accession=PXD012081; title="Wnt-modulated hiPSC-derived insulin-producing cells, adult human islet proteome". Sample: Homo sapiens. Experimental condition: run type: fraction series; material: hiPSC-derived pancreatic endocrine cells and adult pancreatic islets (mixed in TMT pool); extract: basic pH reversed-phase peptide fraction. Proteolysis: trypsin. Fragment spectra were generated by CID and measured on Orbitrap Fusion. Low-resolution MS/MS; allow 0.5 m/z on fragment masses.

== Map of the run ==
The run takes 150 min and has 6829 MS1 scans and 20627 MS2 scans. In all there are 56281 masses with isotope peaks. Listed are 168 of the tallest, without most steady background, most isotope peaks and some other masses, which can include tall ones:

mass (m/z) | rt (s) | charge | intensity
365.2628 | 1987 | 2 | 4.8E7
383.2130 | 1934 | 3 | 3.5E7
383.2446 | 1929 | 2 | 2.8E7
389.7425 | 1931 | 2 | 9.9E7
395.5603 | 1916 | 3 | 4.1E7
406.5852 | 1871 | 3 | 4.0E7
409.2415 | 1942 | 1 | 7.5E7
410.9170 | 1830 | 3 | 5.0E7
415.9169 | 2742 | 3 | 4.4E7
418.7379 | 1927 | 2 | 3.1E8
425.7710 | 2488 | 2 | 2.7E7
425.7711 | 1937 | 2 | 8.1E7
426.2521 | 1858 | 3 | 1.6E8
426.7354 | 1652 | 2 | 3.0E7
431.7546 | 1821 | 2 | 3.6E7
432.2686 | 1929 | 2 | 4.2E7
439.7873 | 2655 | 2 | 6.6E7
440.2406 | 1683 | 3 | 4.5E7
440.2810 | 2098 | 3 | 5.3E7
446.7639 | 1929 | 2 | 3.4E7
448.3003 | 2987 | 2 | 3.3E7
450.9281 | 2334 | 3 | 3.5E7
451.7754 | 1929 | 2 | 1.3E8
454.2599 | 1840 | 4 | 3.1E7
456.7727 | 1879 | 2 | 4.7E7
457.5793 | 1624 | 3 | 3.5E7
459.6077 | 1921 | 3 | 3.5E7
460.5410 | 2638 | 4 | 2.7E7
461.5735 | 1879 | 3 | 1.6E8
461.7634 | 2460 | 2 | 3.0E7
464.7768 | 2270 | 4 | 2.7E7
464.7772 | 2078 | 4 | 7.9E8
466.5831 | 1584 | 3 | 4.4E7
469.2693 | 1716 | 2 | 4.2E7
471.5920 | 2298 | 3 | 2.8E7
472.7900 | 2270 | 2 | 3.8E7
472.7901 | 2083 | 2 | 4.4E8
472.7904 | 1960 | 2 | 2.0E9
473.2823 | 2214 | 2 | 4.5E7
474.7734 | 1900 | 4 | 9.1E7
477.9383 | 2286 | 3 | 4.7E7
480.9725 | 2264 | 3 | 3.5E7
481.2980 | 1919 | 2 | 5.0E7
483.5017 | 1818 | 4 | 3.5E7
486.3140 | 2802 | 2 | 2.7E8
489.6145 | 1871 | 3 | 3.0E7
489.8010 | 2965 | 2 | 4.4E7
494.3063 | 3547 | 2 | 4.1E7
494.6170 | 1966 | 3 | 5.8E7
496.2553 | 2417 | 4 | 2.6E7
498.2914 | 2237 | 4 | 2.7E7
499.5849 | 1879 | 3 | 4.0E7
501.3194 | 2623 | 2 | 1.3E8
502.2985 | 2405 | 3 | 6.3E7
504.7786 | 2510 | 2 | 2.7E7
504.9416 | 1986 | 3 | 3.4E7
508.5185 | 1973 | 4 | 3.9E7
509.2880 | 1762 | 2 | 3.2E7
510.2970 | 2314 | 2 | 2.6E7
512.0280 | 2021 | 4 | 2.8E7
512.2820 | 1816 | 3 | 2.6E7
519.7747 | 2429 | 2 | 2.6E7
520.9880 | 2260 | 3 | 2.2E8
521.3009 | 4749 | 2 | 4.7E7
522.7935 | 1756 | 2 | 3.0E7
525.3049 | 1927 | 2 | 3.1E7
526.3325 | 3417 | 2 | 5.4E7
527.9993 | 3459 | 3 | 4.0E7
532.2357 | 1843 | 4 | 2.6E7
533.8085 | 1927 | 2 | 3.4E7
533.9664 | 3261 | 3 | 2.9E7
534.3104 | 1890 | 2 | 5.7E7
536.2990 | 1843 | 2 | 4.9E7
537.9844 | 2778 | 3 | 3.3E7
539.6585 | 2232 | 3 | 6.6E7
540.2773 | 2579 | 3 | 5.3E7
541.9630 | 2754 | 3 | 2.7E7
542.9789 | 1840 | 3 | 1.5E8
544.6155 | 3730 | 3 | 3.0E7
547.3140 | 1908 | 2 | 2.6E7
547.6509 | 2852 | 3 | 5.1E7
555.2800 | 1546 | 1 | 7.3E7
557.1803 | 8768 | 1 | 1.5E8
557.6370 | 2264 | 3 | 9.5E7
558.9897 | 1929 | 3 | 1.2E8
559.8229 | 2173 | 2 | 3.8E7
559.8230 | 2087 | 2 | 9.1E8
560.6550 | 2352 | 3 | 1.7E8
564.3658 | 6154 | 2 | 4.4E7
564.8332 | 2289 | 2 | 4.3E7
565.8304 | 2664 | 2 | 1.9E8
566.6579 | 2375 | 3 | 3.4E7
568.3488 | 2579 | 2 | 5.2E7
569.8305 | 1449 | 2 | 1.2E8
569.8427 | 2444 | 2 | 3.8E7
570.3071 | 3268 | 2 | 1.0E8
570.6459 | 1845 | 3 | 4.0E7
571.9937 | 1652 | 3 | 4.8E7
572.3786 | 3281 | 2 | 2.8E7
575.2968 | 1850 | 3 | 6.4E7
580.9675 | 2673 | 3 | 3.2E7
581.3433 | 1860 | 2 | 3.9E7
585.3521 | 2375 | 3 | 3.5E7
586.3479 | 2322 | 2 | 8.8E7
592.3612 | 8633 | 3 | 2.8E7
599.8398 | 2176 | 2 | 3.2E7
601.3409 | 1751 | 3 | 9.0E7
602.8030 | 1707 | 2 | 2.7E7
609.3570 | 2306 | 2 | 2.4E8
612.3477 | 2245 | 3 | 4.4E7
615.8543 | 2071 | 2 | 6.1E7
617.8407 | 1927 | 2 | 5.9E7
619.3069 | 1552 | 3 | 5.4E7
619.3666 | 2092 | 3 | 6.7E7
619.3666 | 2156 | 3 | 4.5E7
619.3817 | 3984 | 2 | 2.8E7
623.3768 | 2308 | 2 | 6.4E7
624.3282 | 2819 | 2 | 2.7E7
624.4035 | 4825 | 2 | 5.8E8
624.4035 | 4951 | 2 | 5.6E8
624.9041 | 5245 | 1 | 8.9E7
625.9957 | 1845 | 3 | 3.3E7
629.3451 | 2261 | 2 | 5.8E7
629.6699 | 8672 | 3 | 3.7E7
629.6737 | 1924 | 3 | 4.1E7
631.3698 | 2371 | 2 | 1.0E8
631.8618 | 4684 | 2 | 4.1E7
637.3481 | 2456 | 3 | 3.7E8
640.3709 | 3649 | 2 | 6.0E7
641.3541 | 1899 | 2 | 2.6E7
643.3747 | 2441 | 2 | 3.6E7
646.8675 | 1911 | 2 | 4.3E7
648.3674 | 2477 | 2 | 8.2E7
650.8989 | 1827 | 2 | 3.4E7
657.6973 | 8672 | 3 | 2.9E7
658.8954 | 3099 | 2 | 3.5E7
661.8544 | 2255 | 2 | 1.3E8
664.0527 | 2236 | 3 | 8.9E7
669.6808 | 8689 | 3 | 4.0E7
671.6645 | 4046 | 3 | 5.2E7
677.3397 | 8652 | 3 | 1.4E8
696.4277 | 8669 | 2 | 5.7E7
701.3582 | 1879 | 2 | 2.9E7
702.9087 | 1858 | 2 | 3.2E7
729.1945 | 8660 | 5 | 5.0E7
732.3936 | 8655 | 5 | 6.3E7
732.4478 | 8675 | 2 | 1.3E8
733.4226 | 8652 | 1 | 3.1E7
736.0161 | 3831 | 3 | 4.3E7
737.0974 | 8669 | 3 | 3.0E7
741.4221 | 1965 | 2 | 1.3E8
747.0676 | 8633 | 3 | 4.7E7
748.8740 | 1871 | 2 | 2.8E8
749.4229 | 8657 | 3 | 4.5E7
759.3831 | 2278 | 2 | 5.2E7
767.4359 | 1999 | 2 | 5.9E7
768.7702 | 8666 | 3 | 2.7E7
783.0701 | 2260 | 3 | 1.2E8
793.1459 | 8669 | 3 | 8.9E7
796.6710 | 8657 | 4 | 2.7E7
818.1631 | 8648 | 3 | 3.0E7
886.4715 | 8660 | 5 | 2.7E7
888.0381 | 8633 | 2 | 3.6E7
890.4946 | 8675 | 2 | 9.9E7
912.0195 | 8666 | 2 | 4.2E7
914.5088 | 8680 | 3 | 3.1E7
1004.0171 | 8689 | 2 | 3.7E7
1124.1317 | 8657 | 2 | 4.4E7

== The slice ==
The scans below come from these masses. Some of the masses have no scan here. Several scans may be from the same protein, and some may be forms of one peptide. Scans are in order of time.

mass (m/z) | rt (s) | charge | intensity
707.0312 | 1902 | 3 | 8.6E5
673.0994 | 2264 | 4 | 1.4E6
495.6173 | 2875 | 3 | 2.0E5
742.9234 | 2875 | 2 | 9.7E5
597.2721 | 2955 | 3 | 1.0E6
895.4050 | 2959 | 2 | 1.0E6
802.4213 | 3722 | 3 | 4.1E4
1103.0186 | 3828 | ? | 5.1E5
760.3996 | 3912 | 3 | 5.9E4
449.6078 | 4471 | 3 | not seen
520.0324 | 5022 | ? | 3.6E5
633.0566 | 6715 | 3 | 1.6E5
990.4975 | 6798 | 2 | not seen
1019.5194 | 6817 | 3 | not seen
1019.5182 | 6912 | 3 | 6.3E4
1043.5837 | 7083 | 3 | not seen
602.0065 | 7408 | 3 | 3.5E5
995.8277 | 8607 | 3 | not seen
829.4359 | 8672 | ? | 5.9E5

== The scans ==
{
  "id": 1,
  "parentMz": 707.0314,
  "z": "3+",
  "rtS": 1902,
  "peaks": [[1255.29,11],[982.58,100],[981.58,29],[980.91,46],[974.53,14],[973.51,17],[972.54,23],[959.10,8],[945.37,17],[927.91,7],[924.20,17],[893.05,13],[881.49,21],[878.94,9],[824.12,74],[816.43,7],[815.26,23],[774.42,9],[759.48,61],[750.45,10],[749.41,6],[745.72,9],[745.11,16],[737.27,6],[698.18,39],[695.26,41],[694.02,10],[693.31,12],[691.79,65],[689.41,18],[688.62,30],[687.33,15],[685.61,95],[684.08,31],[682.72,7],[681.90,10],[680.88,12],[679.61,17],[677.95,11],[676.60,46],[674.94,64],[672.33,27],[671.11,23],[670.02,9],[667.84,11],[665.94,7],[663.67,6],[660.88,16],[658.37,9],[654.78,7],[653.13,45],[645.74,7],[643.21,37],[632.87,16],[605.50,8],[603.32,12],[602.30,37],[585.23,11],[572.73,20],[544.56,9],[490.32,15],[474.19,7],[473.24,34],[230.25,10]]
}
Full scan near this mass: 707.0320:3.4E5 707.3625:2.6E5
Fragment assignments: b2+ (473.24); b2+ isotope (474.19); y7++ (544.56); y8++ (572.73); y5-NH3+ (585.23); y5+ (602.30); y5+ isotope (603.32); y9++ (653.13); a4+ (658.37); b9-H2O++ (750.45); b9++ (759.48); y11++ (774.42); b5+ (815.26); b5+ isotope (816.43); y12++ (824.12); y13++ (881.49); b12++ (893.05)
Proposed peptides:
#1 (tmt)-QDVNEC(cam)GQK(tmt)PGLC(cam)R	99%
Protein: Neurogenic locus notch homolog protein 1 (NOTCH1, P46531)

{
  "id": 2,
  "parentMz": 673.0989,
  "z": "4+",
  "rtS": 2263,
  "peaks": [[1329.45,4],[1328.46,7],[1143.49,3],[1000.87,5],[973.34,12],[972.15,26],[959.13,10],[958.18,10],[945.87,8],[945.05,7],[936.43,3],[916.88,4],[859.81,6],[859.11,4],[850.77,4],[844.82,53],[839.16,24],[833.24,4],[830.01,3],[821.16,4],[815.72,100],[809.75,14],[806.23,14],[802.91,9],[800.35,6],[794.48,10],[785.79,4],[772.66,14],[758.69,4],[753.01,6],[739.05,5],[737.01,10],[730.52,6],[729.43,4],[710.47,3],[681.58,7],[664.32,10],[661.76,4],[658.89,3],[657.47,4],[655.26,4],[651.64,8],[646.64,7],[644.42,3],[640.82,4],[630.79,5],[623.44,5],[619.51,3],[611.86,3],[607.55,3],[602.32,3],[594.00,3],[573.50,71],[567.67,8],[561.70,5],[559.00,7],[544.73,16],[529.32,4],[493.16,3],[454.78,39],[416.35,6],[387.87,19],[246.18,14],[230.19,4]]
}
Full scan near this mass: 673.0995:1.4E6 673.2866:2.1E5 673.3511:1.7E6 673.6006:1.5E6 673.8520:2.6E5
Fragment assignments: y2+ (246.18); y6++ (387.87); b1+ (416.35); y9+++ (454.78); y12-H2O+++ or y12-NH3+++ (567.67); y12+++ (573.50); a3+ (644.42); y9++ (681.58); y10++ (739.05); b15+++ (772.66); b4+ (800.35); y11++ (802.91); b16+++ (815.72); b17+++ (839.16)
Proposed peptides:
#1 (tmt)-WQQQGDLQDTK(tmt)ENREEAR	99%
Protein: Secretogranin-1 (CHGB, P05060)

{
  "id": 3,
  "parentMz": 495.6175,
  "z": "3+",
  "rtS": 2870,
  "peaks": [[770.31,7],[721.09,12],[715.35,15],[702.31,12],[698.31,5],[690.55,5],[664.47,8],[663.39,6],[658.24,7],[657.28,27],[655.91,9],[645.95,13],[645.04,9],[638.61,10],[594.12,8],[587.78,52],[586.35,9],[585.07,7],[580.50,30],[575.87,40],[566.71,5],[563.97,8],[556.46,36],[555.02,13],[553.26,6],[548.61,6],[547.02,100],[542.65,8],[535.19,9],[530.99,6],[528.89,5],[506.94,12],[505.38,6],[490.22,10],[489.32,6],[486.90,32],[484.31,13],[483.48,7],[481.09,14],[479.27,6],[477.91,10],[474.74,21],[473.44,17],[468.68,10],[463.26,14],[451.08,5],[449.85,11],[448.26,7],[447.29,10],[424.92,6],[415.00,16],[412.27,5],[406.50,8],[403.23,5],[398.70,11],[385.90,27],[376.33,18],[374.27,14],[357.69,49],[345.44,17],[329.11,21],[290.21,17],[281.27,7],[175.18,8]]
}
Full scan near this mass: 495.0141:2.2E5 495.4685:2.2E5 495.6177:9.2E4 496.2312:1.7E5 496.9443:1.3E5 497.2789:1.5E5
Fragment assignments: y1+ (175.18); y3+ (374.27); b5++ (385.90); y7++ (415.00); b6++ (449.85); y4+ or b2+ (473.44); y9++ or b7++ (506.94); b8++ (556.46); y10++ (563.97); b3+ (586.35); b10++ (655.91); b4+ (657.28); b4+ isotope (658.24); y6+ (715.35)
Proposed peptides:
#1 (tmt)-ENLALQNVQAR	99%
Protein: Glutamine-dependent NAD(+) synthetase (NADSYN1, Q6IA69)

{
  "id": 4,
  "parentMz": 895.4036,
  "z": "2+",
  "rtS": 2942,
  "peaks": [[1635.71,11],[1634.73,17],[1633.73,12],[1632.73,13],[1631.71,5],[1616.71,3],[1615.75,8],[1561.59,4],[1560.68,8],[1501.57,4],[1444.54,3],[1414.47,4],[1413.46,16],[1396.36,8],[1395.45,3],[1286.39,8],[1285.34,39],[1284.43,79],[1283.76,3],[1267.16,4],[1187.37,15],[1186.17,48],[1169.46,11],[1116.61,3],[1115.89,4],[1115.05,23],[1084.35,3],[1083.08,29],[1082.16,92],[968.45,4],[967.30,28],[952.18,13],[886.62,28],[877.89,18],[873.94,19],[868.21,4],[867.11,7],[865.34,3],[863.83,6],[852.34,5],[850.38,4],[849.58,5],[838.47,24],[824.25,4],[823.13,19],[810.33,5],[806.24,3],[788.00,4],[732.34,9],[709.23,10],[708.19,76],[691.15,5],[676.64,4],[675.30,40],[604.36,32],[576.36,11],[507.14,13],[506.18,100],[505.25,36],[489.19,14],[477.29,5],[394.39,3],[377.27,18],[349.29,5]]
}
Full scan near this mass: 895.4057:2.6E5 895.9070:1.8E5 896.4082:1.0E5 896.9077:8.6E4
Fragment assignments: a1+ (349.29); b1+ (377.27); a2+ (477.29); y4-NH3+ (489.19); b2+ (505.25); y4+ (506.18); y4+ isotope (507.14); a3+ (576.36); b3+ (604.36); b4+ (675.30); y6-NH3+ (691.15); y6+ (708.19); y6+ isotope (709.23); y7-NH3+ (806.24); a5+ (810.33); y7+ (823.13); y7+ isotope (824.25); b5+ (838.47); y8+ (952.18); b6+ (967.30); b6+ isotope (968.45); b7+ (1082.16); b7+ isotope (1083.08); y9+ (1115.05); y9+ isotope (1115.89); b8+ (1169.46); y10+ (1186.17); y10+ isotope (1187.37); b9+ (1284.43); y11+ (1285.34); y11+ isotope (1286.39); y12-H2O+ (1395.45); y12-NH3+ (1396.36); y12+ (1413.46); y12+ isotope (1414.47); b10+ (1444.54); b11+ (1501.57); b12+ (1615.75); b12+ isotope (1616.71)
Proposed peptides:
#1 (tmt)-FQVAYEDSDC(cam)GNR	99%
Protein: Atrial natriuretic peptide receptor 3 (NPR3, P17342)

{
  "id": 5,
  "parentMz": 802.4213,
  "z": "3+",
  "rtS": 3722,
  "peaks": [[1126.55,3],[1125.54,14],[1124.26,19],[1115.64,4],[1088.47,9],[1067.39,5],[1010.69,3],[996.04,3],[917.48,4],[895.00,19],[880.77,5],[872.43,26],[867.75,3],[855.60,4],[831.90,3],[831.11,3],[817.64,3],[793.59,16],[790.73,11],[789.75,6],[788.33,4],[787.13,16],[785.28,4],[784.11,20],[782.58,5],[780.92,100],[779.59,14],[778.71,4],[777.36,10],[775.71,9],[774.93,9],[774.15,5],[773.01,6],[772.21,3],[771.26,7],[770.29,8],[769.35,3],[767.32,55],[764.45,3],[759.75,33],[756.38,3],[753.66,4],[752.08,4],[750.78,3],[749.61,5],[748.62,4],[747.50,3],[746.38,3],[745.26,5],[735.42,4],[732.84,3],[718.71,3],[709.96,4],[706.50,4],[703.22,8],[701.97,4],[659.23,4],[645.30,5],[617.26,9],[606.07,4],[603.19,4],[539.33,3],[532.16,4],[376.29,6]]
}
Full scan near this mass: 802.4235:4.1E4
Fragment assignments: b4+ (617.26); y5+ (645.30); b9++ (709.96); b10++ (767.32); y7+ (872.43); y13++ (895.00); y15++ (996.04); b14++ (1010.69); y9+ (1088.47)
Proposed peptides:
#1 (tmt)-NASN(deam)TEK(tmt)LTDQVMQNPR	90%
#2 (tmt)-N(deam)ASNTEK(tmt)LTDQVMQNPR	10%
Protein: Nucleosome assembly protein 1-like 4 (NAP1L4, Q99733)

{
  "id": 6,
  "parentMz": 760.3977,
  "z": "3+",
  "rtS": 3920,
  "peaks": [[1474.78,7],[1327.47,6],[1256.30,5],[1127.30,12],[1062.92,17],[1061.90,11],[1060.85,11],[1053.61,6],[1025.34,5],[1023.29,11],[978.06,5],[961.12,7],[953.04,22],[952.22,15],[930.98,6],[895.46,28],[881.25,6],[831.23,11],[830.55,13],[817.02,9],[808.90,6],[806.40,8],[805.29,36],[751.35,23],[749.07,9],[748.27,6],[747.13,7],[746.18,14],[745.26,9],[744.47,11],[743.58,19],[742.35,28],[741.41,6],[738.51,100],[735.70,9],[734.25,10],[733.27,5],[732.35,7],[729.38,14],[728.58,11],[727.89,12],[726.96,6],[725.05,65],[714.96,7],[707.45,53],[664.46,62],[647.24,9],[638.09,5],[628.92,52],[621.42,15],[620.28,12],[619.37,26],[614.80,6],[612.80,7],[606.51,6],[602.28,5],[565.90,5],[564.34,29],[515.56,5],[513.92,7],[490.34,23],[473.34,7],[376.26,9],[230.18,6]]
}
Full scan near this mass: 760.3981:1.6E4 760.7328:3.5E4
Fragment assignments: y1+ (376.26); y2+ (490.34); b7++ (513.92); b8++ (564.34); y3-NH3+ (602.28); y3+ (619.37); y3+ isotope (620.28); b9++ (628.92); b10++ (664.46); y10++ (726.96); y4+ (805.29); y4+ isotope (806.40); b12++ (830.55); b6-NH3+ (881.25); b13++ (895.46); y5+ or b14++ (952.22); y14++ (961.12); y6+ (1023.29); b8+ (1127.30); b9+ (1256.30); b10+ (1327.47); b11+ (1474.78)
Proposed peptides:
#1 (tmt)-ERPSQAQTEAFWENK(tmt)	99%
Protein: DNA excision repair protein ERCC-6 (ERCC6, Q03468)

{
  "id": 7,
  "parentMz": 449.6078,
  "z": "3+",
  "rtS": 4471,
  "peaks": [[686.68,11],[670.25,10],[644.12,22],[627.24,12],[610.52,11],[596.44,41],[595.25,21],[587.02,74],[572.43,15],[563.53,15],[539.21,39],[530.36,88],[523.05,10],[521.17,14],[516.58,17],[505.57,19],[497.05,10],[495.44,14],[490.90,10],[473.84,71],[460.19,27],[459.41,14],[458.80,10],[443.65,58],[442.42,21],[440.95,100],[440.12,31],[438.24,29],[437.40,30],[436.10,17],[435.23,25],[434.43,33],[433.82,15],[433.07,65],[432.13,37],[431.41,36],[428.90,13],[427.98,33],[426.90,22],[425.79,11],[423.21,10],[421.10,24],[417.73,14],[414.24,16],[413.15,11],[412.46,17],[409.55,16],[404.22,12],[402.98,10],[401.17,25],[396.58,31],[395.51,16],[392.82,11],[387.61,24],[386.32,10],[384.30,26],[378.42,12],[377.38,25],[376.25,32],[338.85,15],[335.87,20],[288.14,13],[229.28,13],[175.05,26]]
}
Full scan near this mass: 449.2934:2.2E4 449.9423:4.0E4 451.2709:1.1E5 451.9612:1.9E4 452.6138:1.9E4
Fragment assignments: y1+ (175.05); b2++ (229.28); y2+ (288.14); b1+ (386.32); y6++ (396.58); y3+ (401.17); b5++ (409.55); precursor-H2O+++ (443.65); b6++ (473.84); y4+ or b7++ (530.36); b8++ (587.02)
Proposed peptides:
#1 (tmt)-RAVFNEILR	98%
Protein: HCLS1-binding protein 3 (HS1BP3, Q53T59)

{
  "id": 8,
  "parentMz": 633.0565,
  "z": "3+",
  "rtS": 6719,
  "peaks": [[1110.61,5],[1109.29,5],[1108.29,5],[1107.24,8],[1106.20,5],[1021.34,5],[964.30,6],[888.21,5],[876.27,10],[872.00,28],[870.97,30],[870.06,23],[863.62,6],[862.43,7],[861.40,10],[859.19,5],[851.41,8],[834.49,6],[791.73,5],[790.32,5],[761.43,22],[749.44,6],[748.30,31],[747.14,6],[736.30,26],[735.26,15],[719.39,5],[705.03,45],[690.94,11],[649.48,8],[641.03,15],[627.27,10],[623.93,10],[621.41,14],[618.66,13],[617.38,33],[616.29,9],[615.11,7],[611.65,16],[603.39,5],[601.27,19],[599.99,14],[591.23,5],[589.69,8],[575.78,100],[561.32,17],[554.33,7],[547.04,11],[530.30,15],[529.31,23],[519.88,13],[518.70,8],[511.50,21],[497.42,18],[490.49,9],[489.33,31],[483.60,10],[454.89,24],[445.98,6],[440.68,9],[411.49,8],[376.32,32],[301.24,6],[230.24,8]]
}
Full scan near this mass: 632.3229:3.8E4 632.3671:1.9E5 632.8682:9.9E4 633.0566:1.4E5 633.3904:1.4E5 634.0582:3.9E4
Fragment assignments: y1+ (376.32); b3++ (411.49); b4++ (454.89); y2+ (489.33); y2+ isotope (490.49); b5++ (511.50); b6++ (575.78); y3+ (617.38); precursor-H2O+++ (627.27); b7++ (641.03); b8++ (705.03); y4+ (748.30); y4+ isotope (749.44); b9++ (761.43)
Proposed peptides:
#1 (tmt)-K(tmt)FSSIQMQLK(tmt)	99%
Protein: Pre-B-cell leukemia transcription factor 1 (PBX1, P40424) (or a close relative)

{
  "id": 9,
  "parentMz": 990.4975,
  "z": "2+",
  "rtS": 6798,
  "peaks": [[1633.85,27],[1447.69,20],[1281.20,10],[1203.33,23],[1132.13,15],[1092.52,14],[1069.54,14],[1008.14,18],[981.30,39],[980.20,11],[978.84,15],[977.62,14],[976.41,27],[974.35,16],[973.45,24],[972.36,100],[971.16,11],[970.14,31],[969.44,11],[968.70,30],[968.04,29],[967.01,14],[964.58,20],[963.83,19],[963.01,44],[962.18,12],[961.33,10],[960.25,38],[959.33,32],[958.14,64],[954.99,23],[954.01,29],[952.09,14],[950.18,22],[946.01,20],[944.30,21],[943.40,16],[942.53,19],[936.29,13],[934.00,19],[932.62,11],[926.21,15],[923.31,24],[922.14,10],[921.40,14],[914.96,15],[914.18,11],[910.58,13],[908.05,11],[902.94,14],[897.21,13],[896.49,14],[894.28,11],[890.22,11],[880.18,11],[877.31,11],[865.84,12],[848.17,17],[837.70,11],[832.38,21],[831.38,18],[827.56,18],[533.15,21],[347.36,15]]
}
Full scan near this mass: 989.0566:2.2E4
Fragment assignments: none
Proposed peptides: unknown

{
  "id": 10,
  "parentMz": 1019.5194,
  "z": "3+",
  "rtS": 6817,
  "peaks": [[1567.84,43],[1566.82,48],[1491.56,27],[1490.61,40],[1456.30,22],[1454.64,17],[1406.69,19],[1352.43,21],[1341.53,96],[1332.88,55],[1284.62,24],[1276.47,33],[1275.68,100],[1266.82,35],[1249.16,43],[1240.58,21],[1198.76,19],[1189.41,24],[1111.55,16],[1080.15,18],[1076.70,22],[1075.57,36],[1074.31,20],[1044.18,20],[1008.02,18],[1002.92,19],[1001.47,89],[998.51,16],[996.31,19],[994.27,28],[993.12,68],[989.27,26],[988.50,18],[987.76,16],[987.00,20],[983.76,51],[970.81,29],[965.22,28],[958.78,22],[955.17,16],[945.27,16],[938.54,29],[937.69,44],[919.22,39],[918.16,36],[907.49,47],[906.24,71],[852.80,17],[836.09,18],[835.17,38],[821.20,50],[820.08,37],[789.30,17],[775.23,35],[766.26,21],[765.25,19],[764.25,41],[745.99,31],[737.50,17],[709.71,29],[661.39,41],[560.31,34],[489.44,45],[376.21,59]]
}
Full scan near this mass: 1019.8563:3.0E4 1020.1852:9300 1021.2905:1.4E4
Fragment assignments: y1+ (376.21); y2+ (489.44); y3+ (560.31); y4+ (661.39); y12++ (745.99); b5+ (764.25); b5+ isotope (765.25); y5+ (789.30); b6+ (835.17); b6+ isotope (836.09); y14++ (852.80); b7+ (906.24); y6+ (918.16); y17++ (989.27); y8+ (1074.31); y20++ (1111.55); y9+ or b22-H2O++ (1189.41); b22++ (1198.76); b23++ (1249.16); b24-H2O++ (1275.68); b24++ (1284.62); b25++ (1341.53); b12+ (1352.43); y12+ (1490.61); y12+ isotope (1491.56); b14+ (1566.82); b14+ isotope (1567.84)
Proposed peptides:
#1 (tmt)-NFSSVAASSGNTTLN(deam)GEDGVEQTAIK(tmt)	45%
#2 (tmt)-N(deam)FSSVAASSGNTTLNGEDGVEQTAIK(tmt)	25%
Protein: Zinc finger MIZ domain-containing protein 1 (ZMIZ1, Q9ULJ6), if the peptide is right

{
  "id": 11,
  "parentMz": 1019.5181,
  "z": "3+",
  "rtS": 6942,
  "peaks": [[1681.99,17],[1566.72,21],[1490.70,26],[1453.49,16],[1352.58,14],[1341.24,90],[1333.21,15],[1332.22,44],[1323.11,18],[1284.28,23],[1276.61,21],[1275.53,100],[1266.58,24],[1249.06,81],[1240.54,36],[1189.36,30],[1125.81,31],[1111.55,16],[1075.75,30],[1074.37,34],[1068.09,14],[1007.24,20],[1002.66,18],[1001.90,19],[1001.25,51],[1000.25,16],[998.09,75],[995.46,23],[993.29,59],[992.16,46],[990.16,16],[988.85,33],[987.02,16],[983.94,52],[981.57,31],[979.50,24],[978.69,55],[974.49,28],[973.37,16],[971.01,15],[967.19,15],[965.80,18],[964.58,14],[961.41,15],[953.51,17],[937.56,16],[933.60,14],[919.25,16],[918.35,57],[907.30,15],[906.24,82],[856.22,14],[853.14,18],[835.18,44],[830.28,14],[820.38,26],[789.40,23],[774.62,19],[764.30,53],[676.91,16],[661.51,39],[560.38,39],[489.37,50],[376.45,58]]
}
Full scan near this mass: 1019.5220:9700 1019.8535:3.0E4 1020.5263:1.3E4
Fragment assignments: y2+ (489.37); y3+ (560.38); y4+ (661.51); b5+ (764.30); b14-H2O++ (774.62); y5+ (789.40); b6+ (835.18); y14++ (853.14); b7+ (906.24); b7+ isotope (907.30); y6+ (918.35); y6+ isotope (919.25); y17++ (988.85); b18++ (992.16); b8+ (993.29); y8+ (1074.37); y19++ (1075.75); y20++ (1111.55); y9+ or b22-H2O++ (1189.36); b23++ (1249.06); b24-H2O++ (1275.53); b24++ (1284.28); b25-H2O++ (1332.22); b25++ (1341.24); b12+ (1352.58); b13+ (1453.49); y12+ (1490.70); b14+ (1566.72)
Proposed peptides:
#1 (tmt)-NFSSVAASSGNTTLN(deam)GEDGVEQTAIK(tmt)	95%
Protein: Zinc finger MIZ domain-containing protein 1 (ZMIZ1, Q9ULJ6)

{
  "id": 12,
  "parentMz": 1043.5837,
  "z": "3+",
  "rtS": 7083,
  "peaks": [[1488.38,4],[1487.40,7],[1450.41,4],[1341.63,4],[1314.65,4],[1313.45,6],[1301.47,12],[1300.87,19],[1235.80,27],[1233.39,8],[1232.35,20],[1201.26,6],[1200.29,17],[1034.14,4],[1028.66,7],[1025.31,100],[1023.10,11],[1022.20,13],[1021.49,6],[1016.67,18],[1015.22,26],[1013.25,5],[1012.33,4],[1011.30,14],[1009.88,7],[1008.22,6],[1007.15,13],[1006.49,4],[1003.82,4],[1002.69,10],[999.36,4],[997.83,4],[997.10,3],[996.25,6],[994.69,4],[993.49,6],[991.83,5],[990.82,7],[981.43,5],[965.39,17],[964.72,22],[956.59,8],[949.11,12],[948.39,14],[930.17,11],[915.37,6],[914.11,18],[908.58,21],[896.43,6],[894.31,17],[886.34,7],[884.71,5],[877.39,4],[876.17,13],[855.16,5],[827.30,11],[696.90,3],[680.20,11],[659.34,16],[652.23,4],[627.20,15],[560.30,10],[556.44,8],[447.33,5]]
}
Fragment assignments: b3+ (560.30); b4+ (659.34); a6+ (827.30); b6+ (855.16); y13++ (908.58); b13++ (949.11); y14++ (964.72); y7+ (965.39); y8+ (1022.20); b9+ (1200.29); b9+ isotope (1201.26); y10+ (1232.35); y19++ (1235.80); b10+ (1313.45); b10+ isotope (1314.65); b21++ (1341.63)
Proposed peptides:
#1 (tmt)-TTQVPVTEDLPK(tmt)EPLGSTNSEAK(tmt)	99%
Protein: PR domain zinc finger protein 2 (PRDM2, Q13029)

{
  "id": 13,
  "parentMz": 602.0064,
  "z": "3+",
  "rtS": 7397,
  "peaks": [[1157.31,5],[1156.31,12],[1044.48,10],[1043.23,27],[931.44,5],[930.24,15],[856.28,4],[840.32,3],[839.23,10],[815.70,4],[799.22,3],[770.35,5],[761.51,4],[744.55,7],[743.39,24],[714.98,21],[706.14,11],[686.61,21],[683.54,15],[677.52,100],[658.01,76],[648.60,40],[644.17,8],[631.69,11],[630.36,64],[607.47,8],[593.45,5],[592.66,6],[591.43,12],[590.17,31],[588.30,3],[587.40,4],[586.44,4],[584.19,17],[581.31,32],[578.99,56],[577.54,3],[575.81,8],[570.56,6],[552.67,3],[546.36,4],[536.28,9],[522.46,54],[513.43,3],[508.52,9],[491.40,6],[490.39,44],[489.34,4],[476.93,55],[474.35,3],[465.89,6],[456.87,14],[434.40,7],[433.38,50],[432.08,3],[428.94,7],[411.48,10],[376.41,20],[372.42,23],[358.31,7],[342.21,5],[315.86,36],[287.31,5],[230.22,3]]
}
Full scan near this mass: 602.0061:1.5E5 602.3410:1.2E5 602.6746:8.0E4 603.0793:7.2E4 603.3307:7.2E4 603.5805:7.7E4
Fragment assignments: y6-H2O++ (372.42); y1+ (376.41); y2+ (433.38); y2+ isotope (434.40); b6-H2O++ (456.87); b6++ (465.89); y3+ (490.39); y3+ isotope (491.40); b7-H2O++ (513.43); b7++ (522.46); b8++ (578.99); y4+ (591.43); b9++ (607.47); y5+ (648.60); b10++ (658.01); b11-H2O++ (677.52); b4+ (683.54); b11++ (686.61); b12-H2O++ (706.14); b12++ or y12-H2O++ (714.98); y6+ (761.51); b5+ (770.35)
Proposed peptides:
#1 (tmt)-QPDISC(cam)ILGTGGK(tmt)	99%
Protein: Nuclear pore complex protein Nup107 (NUP107, P57740)

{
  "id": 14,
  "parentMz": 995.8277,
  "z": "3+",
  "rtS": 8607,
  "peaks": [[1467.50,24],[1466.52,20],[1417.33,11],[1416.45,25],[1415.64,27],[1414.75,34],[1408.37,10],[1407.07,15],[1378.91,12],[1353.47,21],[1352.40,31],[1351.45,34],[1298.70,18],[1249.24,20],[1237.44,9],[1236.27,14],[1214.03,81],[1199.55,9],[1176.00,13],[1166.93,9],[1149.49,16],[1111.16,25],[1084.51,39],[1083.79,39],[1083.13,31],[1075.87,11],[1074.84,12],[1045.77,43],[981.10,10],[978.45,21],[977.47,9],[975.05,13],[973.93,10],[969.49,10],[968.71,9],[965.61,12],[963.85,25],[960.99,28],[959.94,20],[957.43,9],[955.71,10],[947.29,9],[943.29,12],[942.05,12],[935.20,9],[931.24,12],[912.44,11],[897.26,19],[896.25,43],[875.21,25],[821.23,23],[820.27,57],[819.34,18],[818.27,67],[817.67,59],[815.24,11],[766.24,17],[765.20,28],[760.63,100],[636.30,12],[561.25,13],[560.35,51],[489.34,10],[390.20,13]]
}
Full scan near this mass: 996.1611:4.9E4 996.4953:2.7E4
Fragment assignments: b1+ (390.20); y3+ (560.35); y3+ isotope (561.25); b3+ (636.30); y9++ (760.63); b4+ (765.20); b4+ isotope (766.24); y10++ (818.27); y5+ (820.27); y5+ isotope (821.23); y11++ (875.21); b5+ (896.25); b5+ isotope (897.26); b11++ (912.44); y6+ (935.20); b12-H2O++ (959.94); b12++ (968.71); y14++ (1045.77); b14++ (1083.79); y15++ (1111.16); b15++ (1149.49); y16++ (1176.00); b16++ (1214.03); b8+ (1236.27); b8+ isotope (1237.44); y17++ (1249.24); y18++ (1298.70); b9+ (1351.45); b9+ isotope (1352.40); b10+ (1466.52)
Proposed peptides:
#1 (tmt)-C(cam)VFEMPNEN(deam)DK(tmt)LNDMEPSK(tmt)	75%
#2 (tmt)-C(cam)VFEMPN(deam)ENDK(tmt)LNDMEPSK(tmt)	20%
Protein: Vesicle-associated membrane protein-associated protein A (VAPA, Q9P0L0)

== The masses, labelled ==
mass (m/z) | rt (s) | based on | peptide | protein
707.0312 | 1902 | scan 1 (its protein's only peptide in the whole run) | (tmt)-QDVNEC(cam)GQK(tmt)PGLC(cam)R | NOTCH1 (rests on one peptide)
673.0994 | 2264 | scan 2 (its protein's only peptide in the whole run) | (tmt)-WQQQGDLQDTK(tmt)ENREEAR | CHGB (rests on one peptide)
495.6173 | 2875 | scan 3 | (tmt)-ENLALQNVQAR | NADSYN1
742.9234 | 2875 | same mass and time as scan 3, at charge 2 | (tmt)-ENLALQNVQAR | NADSYN1
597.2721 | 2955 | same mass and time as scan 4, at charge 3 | (tmt)-FQVAYEDSDC(cam)GNR | NPR3
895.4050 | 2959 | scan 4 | (tmt)-FQVAYEDSDC(cam)GNR | NPR3
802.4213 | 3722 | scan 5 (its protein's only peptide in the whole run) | (tmt)-NASN(deam)TEK(tmt)LTDQVMQNPR (site uncertain) | NAP1L4 (rests on one peptide)
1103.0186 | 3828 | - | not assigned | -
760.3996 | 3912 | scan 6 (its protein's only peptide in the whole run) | (tmt)-ERPSQAQTEAFWENK(tmt) | ERCC6 (rests on one peptide)
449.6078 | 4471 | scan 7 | (tmt)-RAVFNEILR | HS1BP3
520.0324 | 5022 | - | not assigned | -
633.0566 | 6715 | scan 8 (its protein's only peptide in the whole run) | (tmt)-K(tmt)FSSIQMQLK(tmt) | PBX1 (or a close relative) (rests on one peptide)
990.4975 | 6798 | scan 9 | not assigned | -
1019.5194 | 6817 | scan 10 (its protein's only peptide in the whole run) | (tmt)-NFSSVAASSGNTTLN(deam)GEDGVEQTAIK(tmt) (only a guess) | ZMIZ1, if the peptide is right (rests on one peptide)
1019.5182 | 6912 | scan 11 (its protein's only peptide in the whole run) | (tmt)-NFSSVAASSGNTTLN(deam)GEDGVEQTAIK(tmt) | ZMIZ1 (rests on one peptide)
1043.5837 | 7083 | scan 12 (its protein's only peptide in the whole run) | (tmt)-TTQVPVTEDLPK(tmt)EPLGSTNSEAK(tmt) | PRDM2 (rests on one peptide)
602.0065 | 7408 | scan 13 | (tmt)-QPDISC(cam)ILGTGGK(tmt) | NUP107
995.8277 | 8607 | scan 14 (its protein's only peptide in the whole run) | (tmt)-C(cam)VFEMPNEN(deam)DK(tmt)LNDMEPSK(tmt) (site uncertain) | VAPA (rests on one peptide)
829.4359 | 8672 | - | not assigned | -